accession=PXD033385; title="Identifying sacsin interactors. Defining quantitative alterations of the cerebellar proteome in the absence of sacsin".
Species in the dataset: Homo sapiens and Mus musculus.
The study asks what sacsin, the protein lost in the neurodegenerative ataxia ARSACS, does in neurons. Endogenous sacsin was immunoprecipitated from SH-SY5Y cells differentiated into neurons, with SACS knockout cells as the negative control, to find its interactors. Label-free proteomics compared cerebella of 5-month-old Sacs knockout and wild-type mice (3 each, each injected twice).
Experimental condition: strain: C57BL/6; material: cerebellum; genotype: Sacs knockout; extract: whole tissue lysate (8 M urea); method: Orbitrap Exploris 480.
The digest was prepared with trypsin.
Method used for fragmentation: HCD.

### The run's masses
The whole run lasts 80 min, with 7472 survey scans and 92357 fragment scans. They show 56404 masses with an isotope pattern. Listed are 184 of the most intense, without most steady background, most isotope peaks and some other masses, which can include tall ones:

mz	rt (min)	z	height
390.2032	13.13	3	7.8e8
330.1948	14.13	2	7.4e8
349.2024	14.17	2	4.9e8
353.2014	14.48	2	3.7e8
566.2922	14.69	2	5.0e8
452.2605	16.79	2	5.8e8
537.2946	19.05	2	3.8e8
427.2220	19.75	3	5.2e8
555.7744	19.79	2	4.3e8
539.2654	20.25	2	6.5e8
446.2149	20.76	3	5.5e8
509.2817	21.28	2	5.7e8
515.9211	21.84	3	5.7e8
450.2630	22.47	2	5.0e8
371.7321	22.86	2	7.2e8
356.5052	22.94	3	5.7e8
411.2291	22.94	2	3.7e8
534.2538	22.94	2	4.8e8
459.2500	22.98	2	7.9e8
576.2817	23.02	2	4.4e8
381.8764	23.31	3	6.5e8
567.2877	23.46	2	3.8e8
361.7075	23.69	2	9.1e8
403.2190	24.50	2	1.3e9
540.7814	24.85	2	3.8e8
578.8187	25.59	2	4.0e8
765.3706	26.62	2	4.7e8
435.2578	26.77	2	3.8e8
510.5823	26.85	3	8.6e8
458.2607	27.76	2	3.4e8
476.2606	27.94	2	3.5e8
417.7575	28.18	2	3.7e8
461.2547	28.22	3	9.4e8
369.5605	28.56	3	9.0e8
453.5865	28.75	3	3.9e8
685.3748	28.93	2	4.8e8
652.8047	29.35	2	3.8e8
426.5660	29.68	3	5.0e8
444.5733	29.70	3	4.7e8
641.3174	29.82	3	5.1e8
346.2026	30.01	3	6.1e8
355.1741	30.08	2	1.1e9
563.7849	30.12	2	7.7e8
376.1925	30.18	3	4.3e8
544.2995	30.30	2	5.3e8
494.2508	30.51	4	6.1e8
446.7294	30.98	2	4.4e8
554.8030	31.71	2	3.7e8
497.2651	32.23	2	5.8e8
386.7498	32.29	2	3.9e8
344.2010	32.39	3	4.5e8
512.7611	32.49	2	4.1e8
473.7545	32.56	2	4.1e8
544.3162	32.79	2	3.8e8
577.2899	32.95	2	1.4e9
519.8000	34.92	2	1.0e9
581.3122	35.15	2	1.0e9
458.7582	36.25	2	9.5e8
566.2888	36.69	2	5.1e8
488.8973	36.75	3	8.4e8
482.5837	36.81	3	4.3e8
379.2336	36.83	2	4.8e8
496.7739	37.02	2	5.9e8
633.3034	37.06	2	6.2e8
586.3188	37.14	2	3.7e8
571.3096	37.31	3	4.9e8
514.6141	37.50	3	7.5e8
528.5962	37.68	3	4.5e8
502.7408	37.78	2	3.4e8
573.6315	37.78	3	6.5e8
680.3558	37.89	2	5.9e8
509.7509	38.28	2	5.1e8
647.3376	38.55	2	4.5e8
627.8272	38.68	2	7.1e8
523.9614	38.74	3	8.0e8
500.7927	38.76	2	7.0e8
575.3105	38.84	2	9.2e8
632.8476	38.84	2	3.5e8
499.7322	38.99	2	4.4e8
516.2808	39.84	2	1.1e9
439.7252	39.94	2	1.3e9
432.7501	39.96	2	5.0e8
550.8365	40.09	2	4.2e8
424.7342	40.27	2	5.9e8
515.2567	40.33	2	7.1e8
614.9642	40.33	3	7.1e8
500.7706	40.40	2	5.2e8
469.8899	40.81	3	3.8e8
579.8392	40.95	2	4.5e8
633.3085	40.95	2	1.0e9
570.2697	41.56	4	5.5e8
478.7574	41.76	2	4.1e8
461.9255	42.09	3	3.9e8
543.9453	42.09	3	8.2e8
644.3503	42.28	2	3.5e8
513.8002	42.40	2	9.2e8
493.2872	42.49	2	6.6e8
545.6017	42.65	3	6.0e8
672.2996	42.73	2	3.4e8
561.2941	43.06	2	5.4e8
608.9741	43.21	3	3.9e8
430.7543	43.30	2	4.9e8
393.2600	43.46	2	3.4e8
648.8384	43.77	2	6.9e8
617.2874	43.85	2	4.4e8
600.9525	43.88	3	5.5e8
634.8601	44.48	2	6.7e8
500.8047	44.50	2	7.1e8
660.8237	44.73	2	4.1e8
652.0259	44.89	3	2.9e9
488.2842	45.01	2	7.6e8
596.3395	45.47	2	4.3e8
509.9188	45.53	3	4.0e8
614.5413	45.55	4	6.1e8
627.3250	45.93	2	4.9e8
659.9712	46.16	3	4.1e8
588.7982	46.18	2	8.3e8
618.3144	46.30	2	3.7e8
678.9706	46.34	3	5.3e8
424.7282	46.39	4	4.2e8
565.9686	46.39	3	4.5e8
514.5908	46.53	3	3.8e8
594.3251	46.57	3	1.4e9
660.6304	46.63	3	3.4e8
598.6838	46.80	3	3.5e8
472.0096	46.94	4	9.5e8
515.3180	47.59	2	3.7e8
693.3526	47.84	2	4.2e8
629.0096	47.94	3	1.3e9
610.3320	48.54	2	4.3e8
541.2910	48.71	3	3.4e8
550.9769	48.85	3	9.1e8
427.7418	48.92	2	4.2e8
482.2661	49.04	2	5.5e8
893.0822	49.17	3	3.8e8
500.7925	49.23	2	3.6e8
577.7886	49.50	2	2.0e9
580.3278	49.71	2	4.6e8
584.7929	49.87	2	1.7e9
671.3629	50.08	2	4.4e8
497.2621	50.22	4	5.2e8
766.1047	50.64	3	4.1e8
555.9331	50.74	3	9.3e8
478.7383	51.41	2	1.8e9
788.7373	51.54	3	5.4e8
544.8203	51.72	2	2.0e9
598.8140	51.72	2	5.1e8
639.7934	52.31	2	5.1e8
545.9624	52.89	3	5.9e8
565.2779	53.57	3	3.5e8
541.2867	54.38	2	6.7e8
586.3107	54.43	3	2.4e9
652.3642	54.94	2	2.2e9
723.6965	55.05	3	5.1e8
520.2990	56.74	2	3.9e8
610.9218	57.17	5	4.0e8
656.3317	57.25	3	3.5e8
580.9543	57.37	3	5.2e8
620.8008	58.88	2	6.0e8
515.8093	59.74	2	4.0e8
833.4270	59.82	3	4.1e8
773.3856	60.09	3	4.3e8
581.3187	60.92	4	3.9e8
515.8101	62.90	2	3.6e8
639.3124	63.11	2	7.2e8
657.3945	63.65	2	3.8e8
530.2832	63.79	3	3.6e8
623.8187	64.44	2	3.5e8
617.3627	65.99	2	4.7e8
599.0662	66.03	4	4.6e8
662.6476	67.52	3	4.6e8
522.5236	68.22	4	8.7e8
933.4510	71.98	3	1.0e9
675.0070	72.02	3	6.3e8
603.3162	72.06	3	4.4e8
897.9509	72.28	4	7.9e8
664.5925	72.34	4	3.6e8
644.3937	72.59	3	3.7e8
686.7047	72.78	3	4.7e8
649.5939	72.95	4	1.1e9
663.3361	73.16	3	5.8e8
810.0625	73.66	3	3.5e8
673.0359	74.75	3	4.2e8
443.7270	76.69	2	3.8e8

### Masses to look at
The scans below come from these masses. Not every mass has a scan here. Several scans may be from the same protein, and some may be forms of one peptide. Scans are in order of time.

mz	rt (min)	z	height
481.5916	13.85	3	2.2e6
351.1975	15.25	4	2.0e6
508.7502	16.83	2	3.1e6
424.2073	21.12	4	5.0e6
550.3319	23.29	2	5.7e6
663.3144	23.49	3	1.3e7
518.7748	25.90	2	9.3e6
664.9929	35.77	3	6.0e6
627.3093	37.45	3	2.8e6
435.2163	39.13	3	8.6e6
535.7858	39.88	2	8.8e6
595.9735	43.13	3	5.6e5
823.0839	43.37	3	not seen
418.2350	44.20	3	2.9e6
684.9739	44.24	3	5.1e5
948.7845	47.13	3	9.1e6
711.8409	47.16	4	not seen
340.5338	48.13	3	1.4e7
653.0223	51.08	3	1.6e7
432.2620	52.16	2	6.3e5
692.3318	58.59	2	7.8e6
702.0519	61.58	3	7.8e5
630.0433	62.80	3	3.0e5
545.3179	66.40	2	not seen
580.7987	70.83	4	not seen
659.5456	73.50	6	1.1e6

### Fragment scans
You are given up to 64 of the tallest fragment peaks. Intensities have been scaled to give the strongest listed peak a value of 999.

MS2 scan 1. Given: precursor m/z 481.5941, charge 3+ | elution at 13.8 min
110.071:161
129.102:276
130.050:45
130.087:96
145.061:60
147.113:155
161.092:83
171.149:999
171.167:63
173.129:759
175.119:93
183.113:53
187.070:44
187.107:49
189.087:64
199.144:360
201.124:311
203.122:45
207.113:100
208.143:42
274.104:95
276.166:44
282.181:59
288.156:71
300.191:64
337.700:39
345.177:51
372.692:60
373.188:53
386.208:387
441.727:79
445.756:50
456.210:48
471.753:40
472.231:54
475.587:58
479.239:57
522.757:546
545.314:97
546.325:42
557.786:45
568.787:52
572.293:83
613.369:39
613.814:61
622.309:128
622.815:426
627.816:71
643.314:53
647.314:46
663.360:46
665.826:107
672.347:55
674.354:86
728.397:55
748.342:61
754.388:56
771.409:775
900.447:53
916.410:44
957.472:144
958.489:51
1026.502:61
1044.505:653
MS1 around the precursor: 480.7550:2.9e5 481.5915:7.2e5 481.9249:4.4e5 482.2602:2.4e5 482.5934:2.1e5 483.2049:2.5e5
Ions assigned: y1-H2O at 129.102 | y1-NH3 at 130.087 | internal-SG at 145.061 | y1 at 147.113 | a2 at 171.149 | internal-VT-CO at 173.129 | internal-VT-H2O at 183.113 | internal-GE at 187.070 | internal-VS at 187.107 | b2 at 199.144 | internal-VT at 201.124 | internal-SGE at 274.104 | b3-H2O at 282.181 | internal-TVS at 288.156 | b3 at 300.191 | internal-TVSG at 345.177 | y6(2+) at 386.208 | y7-H2O(2+) at 441.727 | prec-H2O(3+) at 475.587 | y8(2+) at 479.239 | y9(2+) at 522.757 | y4 at 545.314 | y10(2+) at 572.293 | y11-H2O(2+) at 613.814 | y11(2+) at 622.815 | b7 at 672.347 | y5 at 674.354 | y6-NH3 at 754.388 | y6 at 771.409 | y7 at 900.447 | y8 at 957.472 | b10 at 1026.502 | y9 at 1044.505
Candidate sequences:
#1 VVTVSGEPEQNRK | 90%
Source protein: RNA-binding protein Nova-1 (Nova1, Q9JKN6)

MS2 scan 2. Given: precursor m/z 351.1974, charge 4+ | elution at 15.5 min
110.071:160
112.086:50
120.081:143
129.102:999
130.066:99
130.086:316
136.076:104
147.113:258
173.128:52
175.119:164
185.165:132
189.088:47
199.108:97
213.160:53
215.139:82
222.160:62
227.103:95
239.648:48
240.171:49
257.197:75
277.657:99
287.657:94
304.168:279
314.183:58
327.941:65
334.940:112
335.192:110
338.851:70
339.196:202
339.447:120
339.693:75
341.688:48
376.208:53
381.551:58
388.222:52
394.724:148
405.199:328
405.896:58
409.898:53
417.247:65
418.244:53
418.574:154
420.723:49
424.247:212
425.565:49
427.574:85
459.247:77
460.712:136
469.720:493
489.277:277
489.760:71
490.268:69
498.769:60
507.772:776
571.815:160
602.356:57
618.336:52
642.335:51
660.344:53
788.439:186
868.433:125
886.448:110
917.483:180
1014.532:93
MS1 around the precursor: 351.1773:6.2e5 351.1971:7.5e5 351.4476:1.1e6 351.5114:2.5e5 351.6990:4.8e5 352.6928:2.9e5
Ions assigned: immonium R-NH3 at 112.086 | y1-H2O at 129.102 | y2-NH3(2+) at 130.066 | b3(3+) at 130.086 | y1 at 147.113 | b8(3+) at 314.183 | y8(3+) at 338.851 | b9(3+) at 376.208 | y9(3+) at 381.551 | y6(2+) at 394.724 | y10(3+) at 424.247 | y7(2+) at 459.247 | y8-H2O(2+) at 498.769 | y8(2+) at 507.772 | y9(2+) at 571.815 | y4 at 618.336 | y6 at 788.439 | y7 at 917.483 | y8 at 1014.532
Candidate sequences:
#1 MKKPEAVRWEK | 99%
Source protein: Protein SGT1 homolog (Sugt1, Q9CX34)

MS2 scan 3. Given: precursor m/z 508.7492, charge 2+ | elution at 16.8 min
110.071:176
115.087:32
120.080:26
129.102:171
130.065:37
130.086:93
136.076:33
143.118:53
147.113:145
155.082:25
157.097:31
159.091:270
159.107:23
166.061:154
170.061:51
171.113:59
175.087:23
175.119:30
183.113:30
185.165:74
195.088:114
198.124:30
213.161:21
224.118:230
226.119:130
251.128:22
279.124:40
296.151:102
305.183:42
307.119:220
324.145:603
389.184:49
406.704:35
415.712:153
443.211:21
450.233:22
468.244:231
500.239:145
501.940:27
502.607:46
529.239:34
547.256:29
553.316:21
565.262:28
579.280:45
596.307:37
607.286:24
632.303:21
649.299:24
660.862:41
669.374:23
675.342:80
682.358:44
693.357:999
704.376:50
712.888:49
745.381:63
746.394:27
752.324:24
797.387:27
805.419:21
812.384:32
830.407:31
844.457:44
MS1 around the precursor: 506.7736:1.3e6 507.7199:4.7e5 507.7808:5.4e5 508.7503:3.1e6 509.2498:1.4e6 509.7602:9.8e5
Ions assigned: immonium H at 110.071 | y1-H2O at 129.102 | y1-NH3 at 130.086 | immonium Y at 136.076 | y1 at 147.113 | immonium W at 159.091 | internal-PQ-CO at 198.124 | internal-PQ at 226.119 | a2 at 296.151 | y3 at 305.183 | b2 at 324.145 | internal-PQY at 389.184 | y7-H2O(2+) at 406.704 | y7(2+) at 415.712 | y4-H2O at 450.233 | y4 at 468.244 | prec-NH3(2+) at 500.239 | y5-NH3 at 579.280 | y5 at 596.307 | y6-H2O at 675.342 | y6 at 693.357 | y7 at 830.407
Candidate sequences:
#1 WHPQYGTK | 99%
Source protein: Latexin (Lxn, P70202)

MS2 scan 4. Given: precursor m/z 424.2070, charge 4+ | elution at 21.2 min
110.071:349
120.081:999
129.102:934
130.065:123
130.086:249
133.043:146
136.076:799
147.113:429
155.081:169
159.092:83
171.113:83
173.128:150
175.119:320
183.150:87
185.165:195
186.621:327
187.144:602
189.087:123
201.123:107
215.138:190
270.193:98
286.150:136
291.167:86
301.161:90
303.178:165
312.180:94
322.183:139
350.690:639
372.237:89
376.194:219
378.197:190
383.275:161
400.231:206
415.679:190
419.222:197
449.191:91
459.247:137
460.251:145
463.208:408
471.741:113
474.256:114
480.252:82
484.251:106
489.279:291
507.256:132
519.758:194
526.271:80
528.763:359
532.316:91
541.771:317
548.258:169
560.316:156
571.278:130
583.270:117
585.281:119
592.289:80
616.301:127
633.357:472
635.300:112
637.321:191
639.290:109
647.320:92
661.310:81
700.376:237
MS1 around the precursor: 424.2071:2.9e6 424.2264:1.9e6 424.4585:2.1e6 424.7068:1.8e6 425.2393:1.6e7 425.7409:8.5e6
Ions assigned: immonium H at 110.071 | immonium F at 120.081 | immonium C(cam) at 133.043 | immonium Y at 136.076 | y1 at 175.119 | y2-NH3 at 286.150 | y2 at 303.178 | y3 at 463.208 | b8(2+) at 484.251 | internal-PFEHQ at 639.290
Candidate sequences:
#1 KISPFEHQTYC[Carbamidomethyl]QR | 90%
Source protein: Mitogen-activated protein kinase 1 (Mapk1, P63085) (or a close relative)

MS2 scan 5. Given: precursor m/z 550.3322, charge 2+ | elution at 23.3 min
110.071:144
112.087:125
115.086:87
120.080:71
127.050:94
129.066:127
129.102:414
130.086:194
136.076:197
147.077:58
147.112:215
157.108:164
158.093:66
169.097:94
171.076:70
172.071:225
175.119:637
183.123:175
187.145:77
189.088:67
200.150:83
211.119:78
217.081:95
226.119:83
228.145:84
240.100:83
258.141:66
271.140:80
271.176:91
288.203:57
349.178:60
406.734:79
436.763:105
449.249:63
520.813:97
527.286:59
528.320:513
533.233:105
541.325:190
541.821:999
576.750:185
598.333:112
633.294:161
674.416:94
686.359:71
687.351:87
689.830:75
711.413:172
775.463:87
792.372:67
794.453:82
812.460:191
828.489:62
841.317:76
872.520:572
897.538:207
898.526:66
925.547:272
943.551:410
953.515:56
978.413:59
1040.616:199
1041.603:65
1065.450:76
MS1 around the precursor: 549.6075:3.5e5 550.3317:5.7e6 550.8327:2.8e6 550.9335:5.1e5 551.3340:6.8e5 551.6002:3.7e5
Ions assigned: immonium R-NH3 at 112.087 | y1-H2O at 157.108 | y1-NH3 at 158.093 | internal-AP at 169.097 | y1 at 175.119 | a2 at 200.150 | b2-NH3 at 211.119 | b2 at 228.145 | y2-NH3 at 271.176 | y2 at 288.203 | b8(2+) at 406.734 | y8(2+) at 436.763 | b5 at 527.286 | prec-H2O(2+) at 541.325 | prec-NH3(2+) at 541.821 | b6 at 598.333 | y6 at 674.416 | b7 at 711.413 | y7 at 775.463 | b8-H2O at 794.453 | b8 at 812.460 | y8 at 872.520 | b9 at 925.547 | y9 at 943.551
Candidate sequences:
#1 RAPTTALTLR | 99%
Source protein: SH3 and multiple ankyrin repeat domains protein 2 (Shank2, Q80Z38)

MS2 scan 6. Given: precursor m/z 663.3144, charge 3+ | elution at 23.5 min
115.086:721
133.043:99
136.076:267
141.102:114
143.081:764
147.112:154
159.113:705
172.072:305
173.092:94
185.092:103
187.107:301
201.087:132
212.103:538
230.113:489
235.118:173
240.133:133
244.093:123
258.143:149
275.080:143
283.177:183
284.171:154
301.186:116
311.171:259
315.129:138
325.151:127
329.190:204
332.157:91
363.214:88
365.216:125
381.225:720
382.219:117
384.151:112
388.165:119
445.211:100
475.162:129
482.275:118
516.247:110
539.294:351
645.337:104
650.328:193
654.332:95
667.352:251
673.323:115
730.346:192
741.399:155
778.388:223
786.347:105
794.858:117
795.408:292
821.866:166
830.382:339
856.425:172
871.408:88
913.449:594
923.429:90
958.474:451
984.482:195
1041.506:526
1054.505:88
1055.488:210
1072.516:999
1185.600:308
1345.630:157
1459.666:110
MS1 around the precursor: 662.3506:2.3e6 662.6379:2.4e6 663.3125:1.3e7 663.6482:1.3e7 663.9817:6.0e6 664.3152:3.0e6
Ions assigned: a2 at 115.086 | immonium C(cam) at 133.043 | immonium Y at 136.076 | b2 at 143.081 | y1 at 147.112 | internal-SV-CO at 159.113 | internal-AE-CO at 173.092 | internal-SV at 187.107 | internal-AE at 201.087 | b3-H2O at 212.103 | b3 at 230.113 | internal-PH at 235.118 | internal-ASV-H2O at 240.133 | internal-EN at 244.093 | internal-ASV at 258.143 | internal-NC[Carbamidomethyl] at 275.080 | y2 at 284.171 | b4-H2O at 311.171 | internal-AEN at 315.129 | y3-H2O at 363.214 | y3 at 381.225 | internal-NC[Carbamidomethyl]I at 388.165 | internal-AENC[Carbamidomethyl] at 475.162 | y4 at 482.275 | y5 at 539.294 | y6-NH3 at 650.328 | y6 at 667.352 | y11(2+) at 673.323 | y12(2+) at 730.346 | y7-NH3 at 778.388 | y13-NH3(2+) at 786.347 | y13(2+) at 794.858 | y7 at 795.408 | y14-NH3(2+) at 821.866 | y14(2+) at 830.382 | y15-NH3(2+) at 871.408 | y16(2+) at 923.429 | y8 at 958.474 | y9-H2O at 1054.505 | y9-NH3 at 1055.488 | y9 at 1072.516 | y10 at 1185.600 | y11 at 1345.630 | y12 at 1459.666
Candidate sequences:
#1 AASVAENC[Carbamidomethyl]INYQQGTPHK | 99%
Source protein: Latexin (Lxn, P70202)
Probably co-isolated: GGGLGQGVQGDAGPR (2+), giving b3 at 172.072 | y3 at 329.190 | y9 at 856.425 | y10 at 984.482 | y11 at 1041.506

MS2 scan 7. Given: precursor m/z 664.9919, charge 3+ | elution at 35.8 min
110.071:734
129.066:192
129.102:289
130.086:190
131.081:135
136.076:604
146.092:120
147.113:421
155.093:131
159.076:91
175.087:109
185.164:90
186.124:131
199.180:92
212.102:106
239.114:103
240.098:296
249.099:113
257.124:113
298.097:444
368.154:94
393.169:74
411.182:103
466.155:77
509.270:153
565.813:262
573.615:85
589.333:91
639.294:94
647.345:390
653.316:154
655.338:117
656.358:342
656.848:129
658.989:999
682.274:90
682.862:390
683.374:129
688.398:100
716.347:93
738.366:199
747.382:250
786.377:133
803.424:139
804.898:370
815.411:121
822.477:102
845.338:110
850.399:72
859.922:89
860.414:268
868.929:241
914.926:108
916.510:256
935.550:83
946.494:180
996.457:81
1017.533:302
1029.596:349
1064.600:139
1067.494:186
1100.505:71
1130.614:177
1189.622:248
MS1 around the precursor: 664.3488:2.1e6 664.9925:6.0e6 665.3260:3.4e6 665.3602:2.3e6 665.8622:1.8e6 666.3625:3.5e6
Ions assigned: y1-H2O at 129.102 | y1-NH3 at 130.086 | internal-AS-CO at 131.081 | immonium Y at 136.076 | y1 at 147.113 | internal-AS at 159.076 | b2-H2O at 239.114 | b2-NH3 at 240.098 | b2 at 257.124 | b3-NH3 at 368.154 | y9(2+) at 509.270 | y10(2+) at 565.813 | y11(2+) at 647.345 | prec-H2O(3+) at 658.989 | b6-H2O at 682.274 | y12(2+) at 682.862 | y13(2+) at 747.382 | b14-H2O(2+) at 786.377 | y14(2+) at 804.898 | b7-H2O at 845.338 | b15-H2O(2+) at 850.399 | y15-H2O(2+) at 859.922 | y15-NH3(2+) at 860.414 | y15(2+) at 868.929 | b16-H2O(2+) at 914.926 | y8 at 946.494 | y9 at 1017.533 | y10 at 1130.614
Candidate sequences:
#1 QQQDEAYLASLRADQEK | 99%
Source protein: FAS-associated factor 2 (Faf2, Q3TDN2)
Probably co-isolated: HC[Carbamidomethyl]ILDVSGNAIK (2+), giving b2 at 298.097 | b3 at 411.182 | y6 at 589.333 | b5 at 639.294 | y7 at 688.398 | y8 at 803.424 | y9 at 916.510 | b9 at 996.457 | y10 at 1029.596 | b10 at 1067.494 | y11 at 1189.622

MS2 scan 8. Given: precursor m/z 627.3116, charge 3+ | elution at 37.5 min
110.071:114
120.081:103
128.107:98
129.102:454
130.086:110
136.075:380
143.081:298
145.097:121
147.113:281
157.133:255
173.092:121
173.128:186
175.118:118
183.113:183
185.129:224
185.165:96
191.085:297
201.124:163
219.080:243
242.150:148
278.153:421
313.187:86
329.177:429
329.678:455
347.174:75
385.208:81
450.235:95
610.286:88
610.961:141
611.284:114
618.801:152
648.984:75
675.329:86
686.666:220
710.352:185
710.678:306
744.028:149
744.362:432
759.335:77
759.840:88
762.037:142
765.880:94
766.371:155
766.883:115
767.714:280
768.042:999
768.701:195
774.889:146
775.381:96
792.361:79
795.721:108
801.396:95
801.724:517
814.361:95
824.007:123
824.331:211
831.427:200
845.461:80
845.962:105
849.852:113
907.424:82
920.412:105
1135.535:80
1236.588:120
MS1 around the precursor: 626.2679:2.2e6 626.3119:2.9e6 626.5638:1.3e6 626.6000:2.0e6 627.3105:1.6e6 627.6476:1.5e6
Ions assigned: y1-H2O at 129.102 | y1-NH3 at 130.086 | y1 at 147.113 | a2 at 191.085 | b2 at 219.080 | y10-NH3(2+) at 610.286 | y10(2+) at 618.801 | y11(2+) at 675.329 | y13-H2O(2+) at 765.880 | y13-NH3(2+) at 766.371 | y13(2+) at 774.889 | y6 at 792.361 | y14(2+) at 831.427 | y7 at 920.412 | y9 at 1135.535 | y10 at 1236.588
Candidate sequences:
#1 SMIQAITSKQEEMQQK | 99%
Source protein: Rho guanine nucleotide exchange factor 33 (Arhgef33, Q8BW86)

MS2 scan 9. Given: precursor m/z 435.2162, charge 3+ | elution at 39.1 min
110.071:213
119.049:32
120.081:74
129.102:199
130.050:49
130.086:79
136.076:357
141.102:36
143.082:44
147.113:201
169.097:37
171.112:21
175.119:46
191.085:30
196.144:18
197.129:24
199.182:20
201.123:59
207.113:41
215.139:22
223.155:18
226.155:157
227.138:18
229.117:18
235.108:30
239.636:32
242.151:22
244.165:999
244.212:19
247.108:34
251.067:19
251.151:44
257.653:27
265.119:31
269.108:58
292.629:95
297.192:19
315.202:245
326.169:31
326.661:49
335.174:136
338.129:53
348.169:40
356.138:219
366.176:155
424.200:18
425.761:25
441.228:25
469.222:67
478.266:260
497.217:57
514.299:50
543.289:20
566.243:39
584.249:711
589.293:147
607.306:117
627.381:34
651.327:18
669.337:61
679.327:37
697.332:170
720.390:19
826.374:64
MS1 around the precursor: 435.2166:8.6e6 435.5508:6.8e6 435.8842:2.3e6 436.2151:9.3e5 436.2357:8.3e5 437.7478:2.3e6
Ions assigned: immonium H at 110.071 | y1-H2O at 129.102 | y1-NH3 at 130.086 | immonium Y at 136.076 | internal-AP-CO at 141.102 | y1 at 147.113 | internal-AP at 169.097 | a2 at 191.085 | internal-LD-CO at 201.123 | internal-YA-CO at 207.113 | internal-HL-CO at 223.155 | y2-H2O at 226.155 | y2-NH3 at 227.138 | internal-LD at 229.117 | internal-YA at 235.108 | y4(2+) at 239.636 | y2 at 244.165 | internal-HL at 251.151 | internal-MH at 269.108 | b5(2+) at 292.629 | y3-H2O at 297.192 | y3 at 315.202 | b3-H2O at 338.129 | b3 at 356.138 | internal-HLD at 366.176 | a4 at 441.228 | b4 at 469.222 | y4 at 478.266 | internal-MHLD at 497.217 | y9(2+) at 543.289 | b5-H2O at 566.243 | b5 at 584.249 | y5-H2O at 589.293 | y5 at 607.306 | a6 at 669.337 | b6-H2O at 679.327 | b6 at 697.332 | y6 at 720.390 | b7 at 826.374
Candidate sequences:
#1 SMHLDIEYAPK | 99%
Source protein: Neural cell adhesion molecule 2 (Ncam2, O35136)

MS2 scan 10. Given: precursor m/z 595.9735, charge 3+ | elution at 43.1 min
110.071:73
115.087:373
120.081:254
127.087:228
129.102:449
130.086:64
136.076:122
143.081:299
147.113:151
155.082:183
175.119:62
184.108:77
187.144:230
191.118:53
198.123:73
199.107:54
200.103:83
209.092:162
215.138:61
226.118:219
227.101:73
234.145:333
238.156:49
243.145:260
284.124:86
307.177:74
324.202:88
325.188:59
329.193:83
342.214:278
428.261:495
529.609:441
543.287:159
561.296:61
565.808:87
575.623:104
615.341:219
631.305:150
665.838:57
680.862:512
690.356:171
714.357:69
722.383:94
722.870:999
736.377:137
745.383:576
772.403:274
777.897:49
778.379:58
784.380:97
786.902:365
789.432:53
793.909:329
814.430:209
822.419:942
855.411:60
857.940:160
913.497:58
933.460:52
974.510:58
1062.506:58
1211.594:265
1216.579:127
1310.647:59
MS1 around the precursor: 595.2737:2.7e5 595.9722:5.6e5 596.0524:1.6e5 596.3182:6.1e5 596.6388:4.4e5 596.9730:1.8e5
Ions assigned: a2 at 115.087 | immonium F at 120.081 | internal-GP-CO at 127.087 | b2 at 143.081 | internal-GP at 155.082 | y1 at 175.119 | internal-PE-CO at 199.107 | b3 at 200.103 | internal-PE-H2O at 209.092 | internal-AGP at 226.118 | internal-PE at 227.101 | internal-GPE at 284.124 | y3 at 329.193 | y4 at 428.261 | y14(3+) at 529.609 | y5 at 543.287 | y10(2+) at 565.808 | y11(2+) at 615.341 | y12(2+) at 680.862 | y6 at 690.356 | y13-H2O(2+) at 736.377 | y13(2+) at 745.383 | y7-NH3 at 772.403 | y7 at 789.432 | y14(2+) at 793.909 | y15(2+) at 822.419 | y16(2+) at 857.940 | y9 at 974.510
Candidate sequences:
#1 AAGPEMVRGQVFDVGPR | 99%
Source protein: Mitogen-activated protein kinase 1 (Mapk1, P63085)

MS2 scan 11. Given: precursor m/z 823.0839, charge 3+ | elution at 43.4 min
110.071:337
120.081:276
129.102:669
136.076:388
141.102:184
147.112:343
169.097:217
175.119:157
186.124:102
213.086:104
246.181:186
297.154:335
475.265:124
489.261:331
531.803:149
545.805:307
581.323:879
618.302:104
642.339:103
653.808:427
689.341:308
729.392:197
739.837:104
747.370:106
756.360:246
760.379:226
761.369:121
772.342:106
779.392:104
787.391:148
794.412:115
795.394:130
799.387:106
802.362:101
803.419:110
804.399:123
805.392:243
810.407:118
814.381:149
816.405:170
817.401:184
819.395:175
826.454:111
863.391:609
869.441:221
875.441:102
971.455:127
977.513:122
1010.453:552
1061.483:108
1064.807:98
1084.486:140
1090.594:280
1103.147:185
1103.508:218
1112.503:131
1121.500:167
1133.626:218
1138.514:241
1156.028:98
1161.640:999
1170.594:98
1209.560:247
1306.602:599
Ions assigned: immonium H at 110.071 | immonium F at 120.081 | y1-H2O at 129.102 | internal-AP-CO at 141.102 | y1 at 147.112 | internal-AP at 169.097 | y2 at 246.181 | internal-PAQ at 297.154 | y4 at 489.261 | b9(2+) at 545.805 | b10(2+) at 581.323 | y5 at 618.302 | y12(2+) at 653.808 | y6 at 689.341 | b13(2+) at 729.392 | y7 at 760.379 | b14-NH3(2+) at 794.412 | prec-NH3(3+) at 817.401 | y8 at 863.391 | b8 at 977.513 | y9 at 1010.453 | b9 at 1090.594 | y10-NH3 at 1121.500 | y10 at 1138.514 | b10 at 1161.640 | y11 at 1209.560 | y12 at 1306.602
Candidate sequences:
#1 KHERPESLLAPAQFCAAEQDVK | 99%
Source protein: Rho guanine nucleotide exchange factor 33 (Arhgef33, Q8BW86)

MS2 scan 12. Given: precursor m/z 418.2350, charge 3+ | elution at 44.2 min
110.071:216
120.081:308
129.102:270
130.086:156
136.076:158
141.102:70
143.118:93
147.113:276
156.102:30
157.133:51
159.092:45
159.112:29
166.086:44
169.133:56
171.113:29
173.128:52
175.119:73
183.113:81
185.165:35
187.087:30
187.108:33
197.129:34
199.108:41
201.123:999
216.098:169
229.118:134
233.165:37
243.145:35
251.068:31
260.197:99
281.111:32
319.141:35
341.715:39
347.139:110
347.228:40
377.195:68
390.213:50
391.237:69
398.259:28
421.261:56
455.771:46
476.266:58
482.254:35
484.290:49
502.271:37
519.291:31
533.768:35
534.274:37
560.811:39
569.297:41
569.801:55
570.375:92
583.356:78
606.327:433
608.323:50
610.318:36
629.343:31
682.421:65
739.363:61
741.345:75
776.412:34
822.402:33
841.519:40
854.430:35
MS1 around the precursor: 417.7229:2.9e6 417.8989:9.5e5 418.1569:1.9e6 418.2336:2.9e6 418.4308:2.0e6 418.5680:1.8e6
Ions assigned: immonium H at 110.071 | y1-H2O at 129.102 | y1-NH3 at 130.086 | y1 at 147.113 | a2 at 216.098 | y2 at 260.197 | y6(2+) at 341.715 | y3 at 347.228 | y7(2+) at 398.259 | y8(2+) at 455.771 | y4 at 484.290 | y5 at 583.356 | y6 at 682.421
Candidate sequences:
#1 NEVDLVVHSLK | 99%
Source protein: Porphobilinogen deaminase (Hmbs, P22907)

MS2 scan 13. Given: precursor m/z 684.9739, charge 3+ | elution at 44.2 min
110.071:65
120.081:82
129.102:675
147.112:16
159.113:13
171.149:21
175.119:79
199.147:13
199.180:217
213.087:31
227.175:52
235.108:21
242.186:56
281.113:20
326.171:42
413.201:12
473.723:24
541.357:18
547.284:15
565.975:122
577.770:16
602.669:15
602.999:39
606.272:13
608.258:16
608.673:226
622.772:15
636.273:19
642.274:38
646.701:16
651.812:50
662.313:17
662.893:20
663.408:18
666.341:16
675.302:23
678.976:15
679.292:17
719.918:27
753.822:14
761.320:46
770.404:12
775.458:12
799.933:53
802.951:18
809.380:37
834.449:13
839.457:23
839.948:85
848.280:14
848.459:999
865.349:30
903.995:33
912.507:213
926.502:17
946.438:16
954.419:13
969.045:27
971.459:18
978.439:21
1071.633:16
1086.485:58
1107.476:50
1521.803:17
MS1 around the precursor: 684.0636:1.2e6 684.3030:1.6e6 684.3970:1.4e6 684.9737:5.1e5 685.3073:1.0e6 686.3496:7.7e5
Ions assigned: immonium H at 110.071 | immonium F at 120.081 | y1-H2O at 129.102 | y1 at 147.112 | y7(2+) at 473.723 | y4 at 547.284 | b10(2+) at 622.772 | y5 at 662.313 | prec-H2O(3+) at 678.976 | prec-NH3(3+) at 679.292 | b12(2+) at 753.822 | y6 at 809.380 | b7 at 865.349 | y7 at 946.438 | b8 at 978.439 | b9 at 1107.476
Candidate sequences:
#1 [Acetyl]-SFGRDMELEHFDERDK | 90%
Source protein: Serine/threonine-protein kinase DCLK1 (Dclk1, Q9JLM8)

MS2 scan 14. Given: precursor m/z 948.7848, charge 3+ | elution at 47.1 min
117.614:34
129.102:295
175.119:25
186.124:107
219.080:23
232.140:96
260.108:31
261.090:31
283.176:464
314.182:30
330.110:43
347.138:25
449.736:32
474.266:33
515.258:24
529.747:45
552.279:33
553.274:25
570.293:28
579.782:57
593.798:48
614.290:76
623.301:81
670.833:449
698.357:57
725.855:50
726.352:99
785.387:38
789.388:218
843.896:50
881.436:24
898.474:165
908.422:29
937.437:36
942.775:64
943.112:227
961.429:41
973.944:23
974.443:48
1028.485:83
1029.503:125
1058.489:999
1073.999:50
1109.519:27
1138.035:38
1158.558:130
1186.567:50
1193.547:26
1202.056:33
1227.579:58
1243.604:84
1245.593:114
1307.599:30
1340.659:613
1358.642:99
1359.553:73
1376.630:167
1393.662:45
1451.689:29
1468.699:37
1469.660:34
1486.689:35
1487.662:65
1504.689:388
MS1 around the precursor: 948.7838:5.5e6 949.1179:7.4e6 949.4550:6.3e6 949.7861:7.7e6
Ions assigned: y1 at 175.119 | b2 at 186.124 | internal-SM at 219.080 | y2 at 232.140 | internal-MQ at 260.108 | internal-ME at 261.090 | internal-PGK at 283.176 | b3 at 314.182 | internal-SMQ at 347.138 | b8(2+) at 449.736 | y4 at 474.266 | b9(2+) at 515.258 | y9(2+) at 529.747 | internal-PGKPGD at 552.279 | b5-NH3 at 553.274 | b5 at 570.293 | b10(2+) at 579.782 | y10(2+) at 593.798 | b11-H2O(2+) at 614.290 | b11(2+) at 623.301 | y12(2+) at 670.833 | b6 at 698.357 | y13-H2O(2+) at 725.855 | y13-NH3(2+) at 726.352 | b7 at 785.387 | y6 at 789.388 | y15(2+) at 843.896 | b8-NH3 at 881.436 | b8 at 898.474 | y16(2+) at 908.422 | prec-H2O(3+) at 942.775 | prec-NH3(3+) at 943.112 | y8 at 961.429 | y17(2+) at 973.944 | y17(2+)+i at 974.443 | b19(2+) at 1028.485 | b9 at 1029.503 | y9 at 1058.489 | y19(2+) at 1073.999 | y20(2+) at 1138.035 | b10 at 1158.558 | y21-NH3(2+) at 1193.547 | y21(2+) at 1202.056 | b11-H2O at 1227.579 | y11 at 1243.604 | b11 at 1245.593 | y12 at 1340.659 | b12 at 1376.630 | y13-NH3 at 1451.689 | b13-H2O at 1486.689 | b13-NH3 at 1487.662 | b13 at 1504.689
Candidate sequences:
#1 KGQQQQSLMESMQPGKPGDWELEGR | 99%
Source protein: Rho guanine nucleotide exchange factor 33 (Arhgef33, Q8BW86)

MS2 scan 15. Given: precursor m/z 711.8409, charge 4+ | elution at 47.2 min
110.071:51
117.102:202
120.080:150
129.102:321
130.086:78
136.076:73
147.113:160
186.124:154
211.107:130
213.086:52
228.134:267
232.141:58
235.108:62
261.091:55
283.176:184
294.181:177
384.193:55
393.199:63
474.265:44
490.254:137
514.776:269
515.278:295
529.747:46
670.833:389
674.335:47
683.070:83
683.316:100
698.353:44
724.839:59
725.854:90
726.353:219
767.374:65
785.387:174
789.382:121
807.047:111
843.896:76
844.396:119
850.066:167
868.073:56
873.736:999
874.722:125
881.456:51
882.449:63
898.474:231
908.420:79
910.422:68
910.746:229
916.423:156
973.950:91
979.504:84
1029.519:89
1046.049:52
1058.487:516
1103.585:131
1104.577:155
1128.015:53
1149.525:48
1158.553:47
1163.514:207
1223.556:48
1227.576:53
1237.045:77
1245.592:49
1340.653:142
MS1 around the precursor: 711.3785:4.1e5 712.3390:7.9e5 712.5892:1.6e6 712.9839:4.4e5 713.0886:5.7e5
The same neutral mass as scan 14, at another charge and at about the same time. The peaks in common include scan 14's y6, y9, y9(2+), y12, y12(2+), y15(2+), y16(2+) and y17(2+).
Ions assigned: b2 at 186.124 | y2 at 232.141 | internal-PGK at 283.176 | b7-H2O(2+) at 384.193 | b7(2+) at 393.199 | y4 at 474.265 | y13(3+) at 490.254 | y9(2+) at 529.747 | y12(2+) at 670.833 | b6 at 698.353 | y13-H2O(2+) at 725.854 | y13-NH3(2+) at 726.353 | b7-H2O at 767.374 | b7 at 785.387 | y6 at 789.382 | y15(2+) at 843.896 | y22(3+) at 844.396 | b8-NH3 at 881.456 | b8 at 898.474 | y16(2+) at 908.420 | y17(2+) at 973.950 | b9 at 1029.519 | y9 at 1058.487 | b10 at 1158.553 | b11-H2O at 1227.576 | b11 at 1245.592 | y12 at 1340.653
Candidate sequences:
#1 KGQQQQSLMESMQPGKPGDWELEGR | 99%
Source protein: Rho guanine nucleotide exchange factor 33 (Arhgef33, Q8BW86)

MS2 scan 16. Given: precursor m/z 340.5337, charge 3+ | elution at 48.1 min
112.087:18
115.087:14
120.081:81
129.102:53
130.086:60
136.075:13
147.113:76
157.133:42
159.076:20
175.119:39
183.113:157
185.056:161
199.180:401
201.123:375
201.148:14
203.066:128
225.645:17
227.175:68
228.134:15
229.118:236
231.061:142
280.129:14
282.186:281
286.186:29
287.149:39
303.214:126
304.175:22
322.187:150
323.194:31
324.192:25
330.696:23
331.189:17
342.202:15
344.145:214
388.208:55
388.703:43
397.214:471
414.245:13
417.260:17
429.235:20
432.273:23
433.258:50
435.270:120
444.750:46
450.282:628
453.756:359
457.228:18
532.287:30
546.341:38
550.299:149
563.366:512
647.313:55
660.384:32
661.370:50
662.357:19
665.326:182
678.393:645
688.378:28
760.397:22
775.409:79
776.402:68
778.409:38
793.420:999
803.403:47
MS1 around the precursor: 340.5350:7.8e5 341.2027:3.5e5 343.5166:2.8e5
Ions assigned: immonium R-NH3 at 112.087 | immonium F at 120.081 | y1-H2O at 129.102 | y1-NH3 at 130.086 | y1 at 147.113 | a2 at 199.180 | internal-LD-CO at 201.123 | internal-DD-CO at 203.066 | y3(2+) at 225.645 | b2 at 227.175 | internal-LD at 229.118 | internal-DD at 231.061 | y4(2+) at 282.186 | y2-NH3 at 286.186 | y2 at 303.214 | internal-FR at 304.175 | b3-H2O at 324.192 | y5-H2O(2+) at 330.696 | y5-NH3(2+) at 331.189 | b3 at 342.202 | internal-LDD at 344.145 | y6-H2O(2+) at 388.208 | y6-NH3(2+) at 388.703 | y6(2+) at 397.214 | internal-LFR at 417.260 | a4 at 429.235 | y3-H2O at 432.273 | y3-NH3 at 433.258 | y7-H2O(2+) at 444.750 | y3 at 450.282 | y7(2+) at 453.756 | b4 at 457.228 | internal-DLFR at 532.287 | y4-NH3 at 546.341 | y4 at 563.366 | y5-H2O at 660.384 | y5-NH3 at 661.370 | y5 at 678.393 | y6-H2O at 775.409 | y6 at 793.420
Candidate sequences:
#1 LLDDLFRK | 99%
Source protein: Apoptotic chromatin condensation inducer in the nucleus (Acin1, Q9JIX8)

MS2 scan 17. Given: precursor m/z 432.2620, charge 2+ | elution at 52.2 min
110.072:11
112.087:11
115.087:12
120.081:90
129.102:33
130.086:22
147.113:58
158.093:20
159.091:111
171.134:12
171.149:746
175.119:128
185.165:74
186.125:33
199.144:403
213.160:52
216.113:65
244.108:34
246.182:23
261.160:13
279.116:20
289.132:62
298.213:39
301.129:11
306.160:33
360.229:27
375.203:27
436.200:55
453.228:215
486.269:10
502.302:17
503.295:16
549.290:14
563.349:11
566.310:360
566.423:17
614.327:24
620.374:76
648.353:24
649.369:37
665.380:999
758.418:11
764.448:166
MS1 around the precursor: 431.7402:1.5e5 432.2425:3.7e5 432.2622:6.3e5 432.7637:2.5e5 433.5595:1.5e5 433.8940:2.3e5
Ions assigned: immonium R-NH3 at 112.087 | immonium F at 120.081 | y1-NH3 at 158.093 | a2 at 171.149 | y1 at 175.119 | internal-VL-CO at 185.165 | b2 at 199.144 | internal-VL at 213.160 | internal-LF at 261.160 | internal-FM at 279.116 | y2-NH3 at 289.132 | b3 at 298.213 | y2 at 306.160 | internal-VLF at 360.229 | y3-NH3 at 436.200 | y3 at 453.228 | y4-NH3 at 549.290 | y4 at 566.310 | y5-NH3 at 648.353 | y5 at 665.380 | y6 at 764.448
Candidate sequences:
#1 VVVLFMR | 99%
Source protein: Metabotropic glutamate receptor 3 (Grm3, Q9QYS2)

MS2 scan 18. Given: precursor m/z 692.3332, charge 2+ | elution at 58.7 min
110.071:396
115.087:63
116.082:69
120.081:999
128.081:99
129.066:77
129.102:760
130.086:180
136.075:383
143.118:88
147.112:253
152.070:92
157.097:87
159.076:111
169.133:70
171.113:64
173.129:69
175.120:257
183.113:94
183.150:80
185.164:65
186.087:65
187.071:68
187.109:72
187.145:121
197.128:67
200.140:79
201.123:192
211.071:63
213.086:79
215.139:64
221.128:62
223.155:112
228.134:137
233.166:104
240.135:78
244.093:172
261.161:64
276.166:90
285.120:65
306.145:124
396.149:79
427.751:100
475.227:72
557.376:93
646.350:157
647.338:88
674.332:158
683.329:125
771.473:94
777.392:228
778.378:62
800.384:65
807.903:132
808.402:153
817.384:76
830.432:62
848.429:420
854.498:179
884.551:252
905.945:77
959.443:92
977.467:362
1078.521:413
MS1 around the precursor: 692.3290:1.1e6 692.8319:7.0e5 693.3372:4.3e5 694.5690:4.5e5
Ions assigned: immonium F at 120.081 | b2 at 159.076 | y1 at 175.120 | y2 at 276.166 | b3 at 306.145 | y5 at 646.350 | prec-H2O(2+) at 683.329 | y6 at 777.392 | y7 at 848.429 | y8 at 977.467 | y9 at 1078.521
Candidate sequences:
#1 TGFTEAMQELTR | 99%
Source protein: Rho guanine nucleotide exchange factor 33 (Arhgef33, Q8BW86)

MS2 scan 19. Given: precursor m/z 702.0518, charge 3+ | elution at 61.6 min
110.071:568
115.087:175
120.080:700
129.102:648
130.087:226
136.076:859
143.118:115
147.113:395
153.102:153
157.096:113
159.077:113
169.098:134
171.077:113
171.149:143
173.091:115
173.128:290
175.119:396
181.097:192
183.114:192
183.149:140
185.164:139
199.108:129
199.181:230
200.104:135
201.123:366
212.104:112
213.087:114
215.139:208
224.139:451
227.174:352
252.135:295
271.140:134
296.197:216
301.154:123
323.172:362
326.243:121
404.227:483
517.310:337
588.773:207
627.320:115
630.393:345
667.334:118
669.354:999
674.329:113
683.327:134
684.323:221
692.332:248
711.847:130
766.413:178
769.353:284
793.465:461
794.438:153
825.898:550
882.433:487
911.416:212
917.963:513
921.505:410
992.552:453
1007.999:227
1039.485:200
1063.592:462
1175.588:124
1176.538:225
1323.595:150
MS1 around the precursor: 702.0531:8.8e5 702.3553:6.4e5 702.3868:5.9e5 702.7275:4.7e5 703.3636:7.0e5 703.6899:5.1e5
Ions assigned: immonium Y at 136.076 | a2 at 173.128 | y1 at 175.119 | b2-H2O at 183.114 | b2 at 201.123 | internal-QAA at 271.140 | b3-H2O at 296.197 | y3 at 404.227 | y4 at 517.310 | y5 at 630.393 | y14(2+) at 766.413 | y6 at 793.465 | b9-H2O at 794.438 | y7 at 921.505 | y8 at 992.552 | y9 at 1063.592
Candidate sequences:
#1 VTITGTPAATQAAQYLITQR | 99%
Source protein: RNA-binding protein Nova-1 (Nova1, Q9JKN6)

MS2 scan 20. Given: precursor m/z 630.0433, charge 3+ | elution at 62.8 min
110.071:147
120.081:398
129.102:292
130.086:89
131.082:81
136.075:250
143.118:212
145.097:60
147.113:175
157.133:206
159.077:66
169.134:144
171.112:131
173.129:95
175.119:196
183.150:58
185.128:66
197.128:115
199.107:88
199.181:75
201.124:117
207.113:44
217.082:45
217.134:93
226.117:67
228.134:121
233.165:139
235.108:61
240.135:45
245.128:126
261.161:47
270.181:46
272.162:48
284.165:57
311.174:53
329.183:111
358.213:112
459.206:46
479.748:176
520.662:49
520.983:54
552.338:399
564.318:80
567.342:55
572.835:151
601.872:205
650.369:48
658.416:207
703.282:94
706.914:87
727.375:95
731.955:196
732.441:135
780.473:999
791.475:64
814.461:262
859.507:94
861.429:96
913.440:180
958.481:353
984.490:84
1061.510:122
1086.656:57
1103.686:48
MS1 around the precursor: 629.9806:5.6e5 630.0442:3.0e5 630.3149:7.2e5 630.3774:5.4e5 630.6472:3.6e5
Ions assigned: immonium F at 120.081 | a2 at 143.118 | b2 at 171.112 | y1 at 175.119 | b3 at 228.134 | internal-LGT at 272.162 | b4-H2O at 311.174 | b4 at 329.183 | internal-PFL at 358.213 | y10(2+) at 552.338 | y11(2+) at 601.872 | y12(2+) at 658.416 | y13(2+) at 731.955 | y14(2+) at 780.473 | y16(2+) at 859.507 | y10-NH3 at 1086.656
Candidate sequences:
#1 GLGTPFLVPVPARPPLTR | 90%
Source protein: Probable inactive tRNA-specific adenosine deaminase-like protein 3 (Adat3, Q6PAT0)

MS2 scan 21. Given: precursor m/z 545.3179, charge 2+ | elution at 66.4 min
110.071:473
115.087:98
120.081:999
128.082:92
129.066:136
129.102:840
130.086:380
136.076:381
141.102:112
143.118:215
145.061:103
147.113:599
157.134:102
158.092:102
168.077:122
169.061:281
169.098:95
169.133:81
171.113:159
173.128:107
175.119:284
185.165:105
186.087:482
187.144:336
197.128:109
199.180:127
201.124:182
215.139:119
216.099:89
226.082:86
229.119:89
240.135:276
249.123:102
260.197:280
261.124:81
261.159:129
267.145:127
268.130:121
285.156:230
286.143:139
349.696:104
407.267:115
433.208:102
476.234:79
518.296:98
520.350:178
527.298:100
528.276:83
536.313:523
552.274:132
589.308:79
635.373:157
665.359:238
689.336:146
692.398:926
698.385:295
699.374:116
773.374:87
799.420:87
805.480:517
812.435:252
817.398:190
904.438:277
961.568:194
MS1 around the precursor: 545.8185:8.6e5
Ions assigned: immonium F at 120.081 | y1-H2O at 129.102 | y1-NH3 at 130.086 | internal-LG-CO at 143.118 | y1 at 147.113 | a2 at 158.092 | b2-H2O at 168.077 | b2-NH3 at 169.061 | internal-LG at 171.113 | b2 at 186.087 | internal-DL-CO at 201.124 | internal-DL at 229.119 | y2 at 260.197 | internal-LF at 261.159 | b3-H2O at 267.145 | b3-NH3 at 268.130 | b3 at 285.156 | y3 at 407.267 | internal-GDLF at 433.208 | y4 at 520.350 | prec-H2O(2+) at 536.313 | b6-H2O at 552.274 | y5 at 635.373 | b7-H2O at 665.359 | y6 at 692.398 | y7 at 805.480 | b8-H2O at 812.435 | y9 at 961.568
Candidate sequences:
#1 QGVLGDLFLK | 99%
Source protein: Rho guanine nucleotide exchange factor 33 (Arhgef33, Q8BW86)

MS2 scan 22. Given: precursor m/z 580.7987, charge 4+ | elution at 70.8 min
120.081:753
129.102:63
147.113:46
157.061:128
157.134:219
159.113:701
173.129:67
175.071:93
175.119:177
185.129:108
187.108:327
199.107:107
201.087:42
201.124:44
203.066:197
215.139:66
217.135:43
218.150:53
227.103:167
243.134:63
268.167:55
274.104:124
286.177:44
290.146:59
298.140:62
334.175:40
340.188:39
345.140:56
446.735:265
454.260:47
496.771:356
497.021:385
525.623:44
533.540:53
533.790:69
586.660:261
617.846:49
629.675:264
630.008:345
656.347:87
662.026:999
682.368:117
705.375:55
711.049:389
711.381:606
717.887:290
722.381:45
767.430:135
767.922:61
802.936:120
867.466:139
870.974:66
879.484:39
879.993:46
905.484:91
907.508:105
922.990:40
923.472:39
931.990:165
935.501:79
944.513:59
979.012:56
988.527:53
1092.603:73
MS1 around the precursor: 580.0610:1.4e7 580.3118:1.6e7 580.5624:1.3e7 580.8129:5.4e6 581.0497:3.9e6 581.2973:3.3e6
Ions assigned: y1-H2O at 129.102 | y1 at 147.113 | a2 at 175.071 | b2 at 203.066 | b3 at 274.104 | b4 at 345.140 | y7(2+) at 454.260 | y10(2+) at 617.846 | y11(2+) at 682.368 | y12(2+) at 717.887 | y13(2+) at 767.430 | y14(2+) at 802.936 | y15(2+) at 867.466 | y7 at 907.508 | y16-H2O(2+) at 922.990 | y16-NH3(2+) at 923.472 | y16(2+) at 931.990 | y17(2+) at 988.527
Candidate sequences:
#1 SDAALEEAVAEVLDHRPIEQK | 99%
Source protein: Exopolyphosphatase PRUNE1 (Prune1, Q8BIW1)

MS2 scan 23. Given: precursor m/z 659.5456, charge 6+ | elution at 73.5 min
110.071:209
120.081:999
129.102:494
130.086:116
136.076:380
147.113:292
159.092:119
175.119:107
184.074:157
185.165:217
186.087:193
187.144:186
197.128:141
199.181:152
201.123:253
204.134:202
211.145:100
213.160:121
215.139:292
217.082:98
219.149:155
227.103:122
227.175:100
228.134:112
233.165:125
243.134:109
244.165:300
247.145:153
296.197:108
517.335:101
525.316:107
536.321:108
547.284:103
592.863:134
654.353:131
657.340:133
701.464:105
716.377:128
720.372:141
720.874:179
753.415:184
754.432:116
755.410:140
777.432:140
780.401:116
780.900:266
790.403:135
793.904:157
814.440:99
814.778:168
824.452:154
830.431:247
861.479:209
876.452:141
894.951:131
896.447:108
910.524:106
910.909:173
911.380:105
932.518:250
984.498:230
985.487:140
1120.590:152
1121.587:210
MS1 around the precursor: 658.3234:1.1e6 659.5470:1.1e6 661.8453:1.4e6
Ions assigned: immonium H at 110.071 | immonium F at 120.081 | y1-H2O at 129.102 | y1-NH3 at 130.086 | y1 at 147.113 | b2 at 211.145 | y2 at 244.165 | y9(2+) at 536.321 | y10(2+) at 592.863 | b13(2+) at 755.410 | b22(3+) at 814.440 | b22(3+)+i at 814.778
Candidate sequences:
#1 IPEPALIFRDEIDLLALHQAGQLTLILVDHHILPK | 60%
Source protein: Exopolyphosphatase PRUNE1 (Prune1, Q8BIW1), if the peptide is right

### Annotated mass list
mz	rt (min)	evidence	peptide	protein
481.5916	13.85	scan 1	VVTVSGEPEQNRK	Nova1
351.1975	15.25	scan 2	MKKPEAVRWEK	Sugt1
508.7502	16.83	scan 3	WHPQYGTK	Lxn
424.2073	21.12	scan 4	KISPFEHQTYC[Carbamidomethyl]QR	Mapk1 (or a close relative)
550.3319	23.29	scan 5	RAPTTALTLR	Shank2
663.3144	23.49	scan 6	AASVAENC[Carbamidomethyl]INYQQGTPHK	Lxn
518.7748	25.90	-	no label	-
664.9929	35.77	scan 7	QQQDEAYLASLRADQEK	Faf2
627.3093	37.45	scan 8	SMIQAITSKQEEMQQK	Arhgef33
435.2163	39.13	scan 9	SMHLDIEYAPK	Ncam2
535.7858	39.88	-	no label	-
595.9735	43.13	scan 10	AAGPEMVRGQVFDVGPR	Mapk1
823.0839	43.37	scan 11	KHERPESLLAPAQFCAAEQDVK	Arhgef33
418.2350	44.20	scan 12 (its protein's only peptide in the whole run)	NEVDLVVHSLK	Hmbs (rests on one peptide)
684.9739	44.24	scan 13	[Acetyl]-SFGRDMELEHFDERDK	Dclk1
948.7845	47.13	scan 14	KGQQQQSLMESMQPGKPGDWELEGR	Arhgef33
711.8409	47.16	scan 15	KGQQQQSLMESMQPGKPGDWELEGR	Arhgef33
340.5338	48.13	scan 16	LLDDLFRK	Acin1
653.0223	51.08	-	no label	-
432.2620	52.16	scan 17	VVVLFMR	Grm3
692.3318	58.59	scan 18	TGFTEAMQELTR	Arhgef33
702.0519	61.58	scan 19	VTITGTPAATQAAQYLITQR	Nova1
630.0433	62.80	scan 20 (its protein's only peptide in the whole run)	GLGTPFLVPVPARPPLTR	Adat3 (rests on one peptide)
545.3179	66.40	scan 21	QGVLGDLFLK	Arhgef33
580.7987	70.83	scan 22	SDAALEEAVAEVLDHRPIEQK	Prune1
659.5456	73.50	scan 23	IPEPALIFRDEIDLLALHQAGQLTLILVDHHILPK (uncertain)	Prune1, if the peptide is right

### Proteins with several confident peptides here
- Scans 1 and 19: 2 peptides of RNA-binding protein Nova-1 (Nova1, Q9JKN6). These scans cover residues 220-232 and 472-491 of its 507 residues.
- Scans 3 and 6: 2 peptides of Latexin (Lxn, P70202). These scans cover residues 13-30 and 201-208 of its 222 residues.
- Scans 4 and 10: 2 peptides of Mitogen-activated protein kinase 1 (Mapk1, P63085). These scans cover residues 6-22 and 53-65 of its 358 residues. 1 of the peptides could also come from a close relative.
- Scans 8, 11, 14, 15, 18 and 21: 5 peptides of Rho guanine nucleotide exchange factor 33 (Arhgef33, Q8BW86). These scans cover residues 35-46, 88-103, 345-354 and 528-574 of its 850 residues.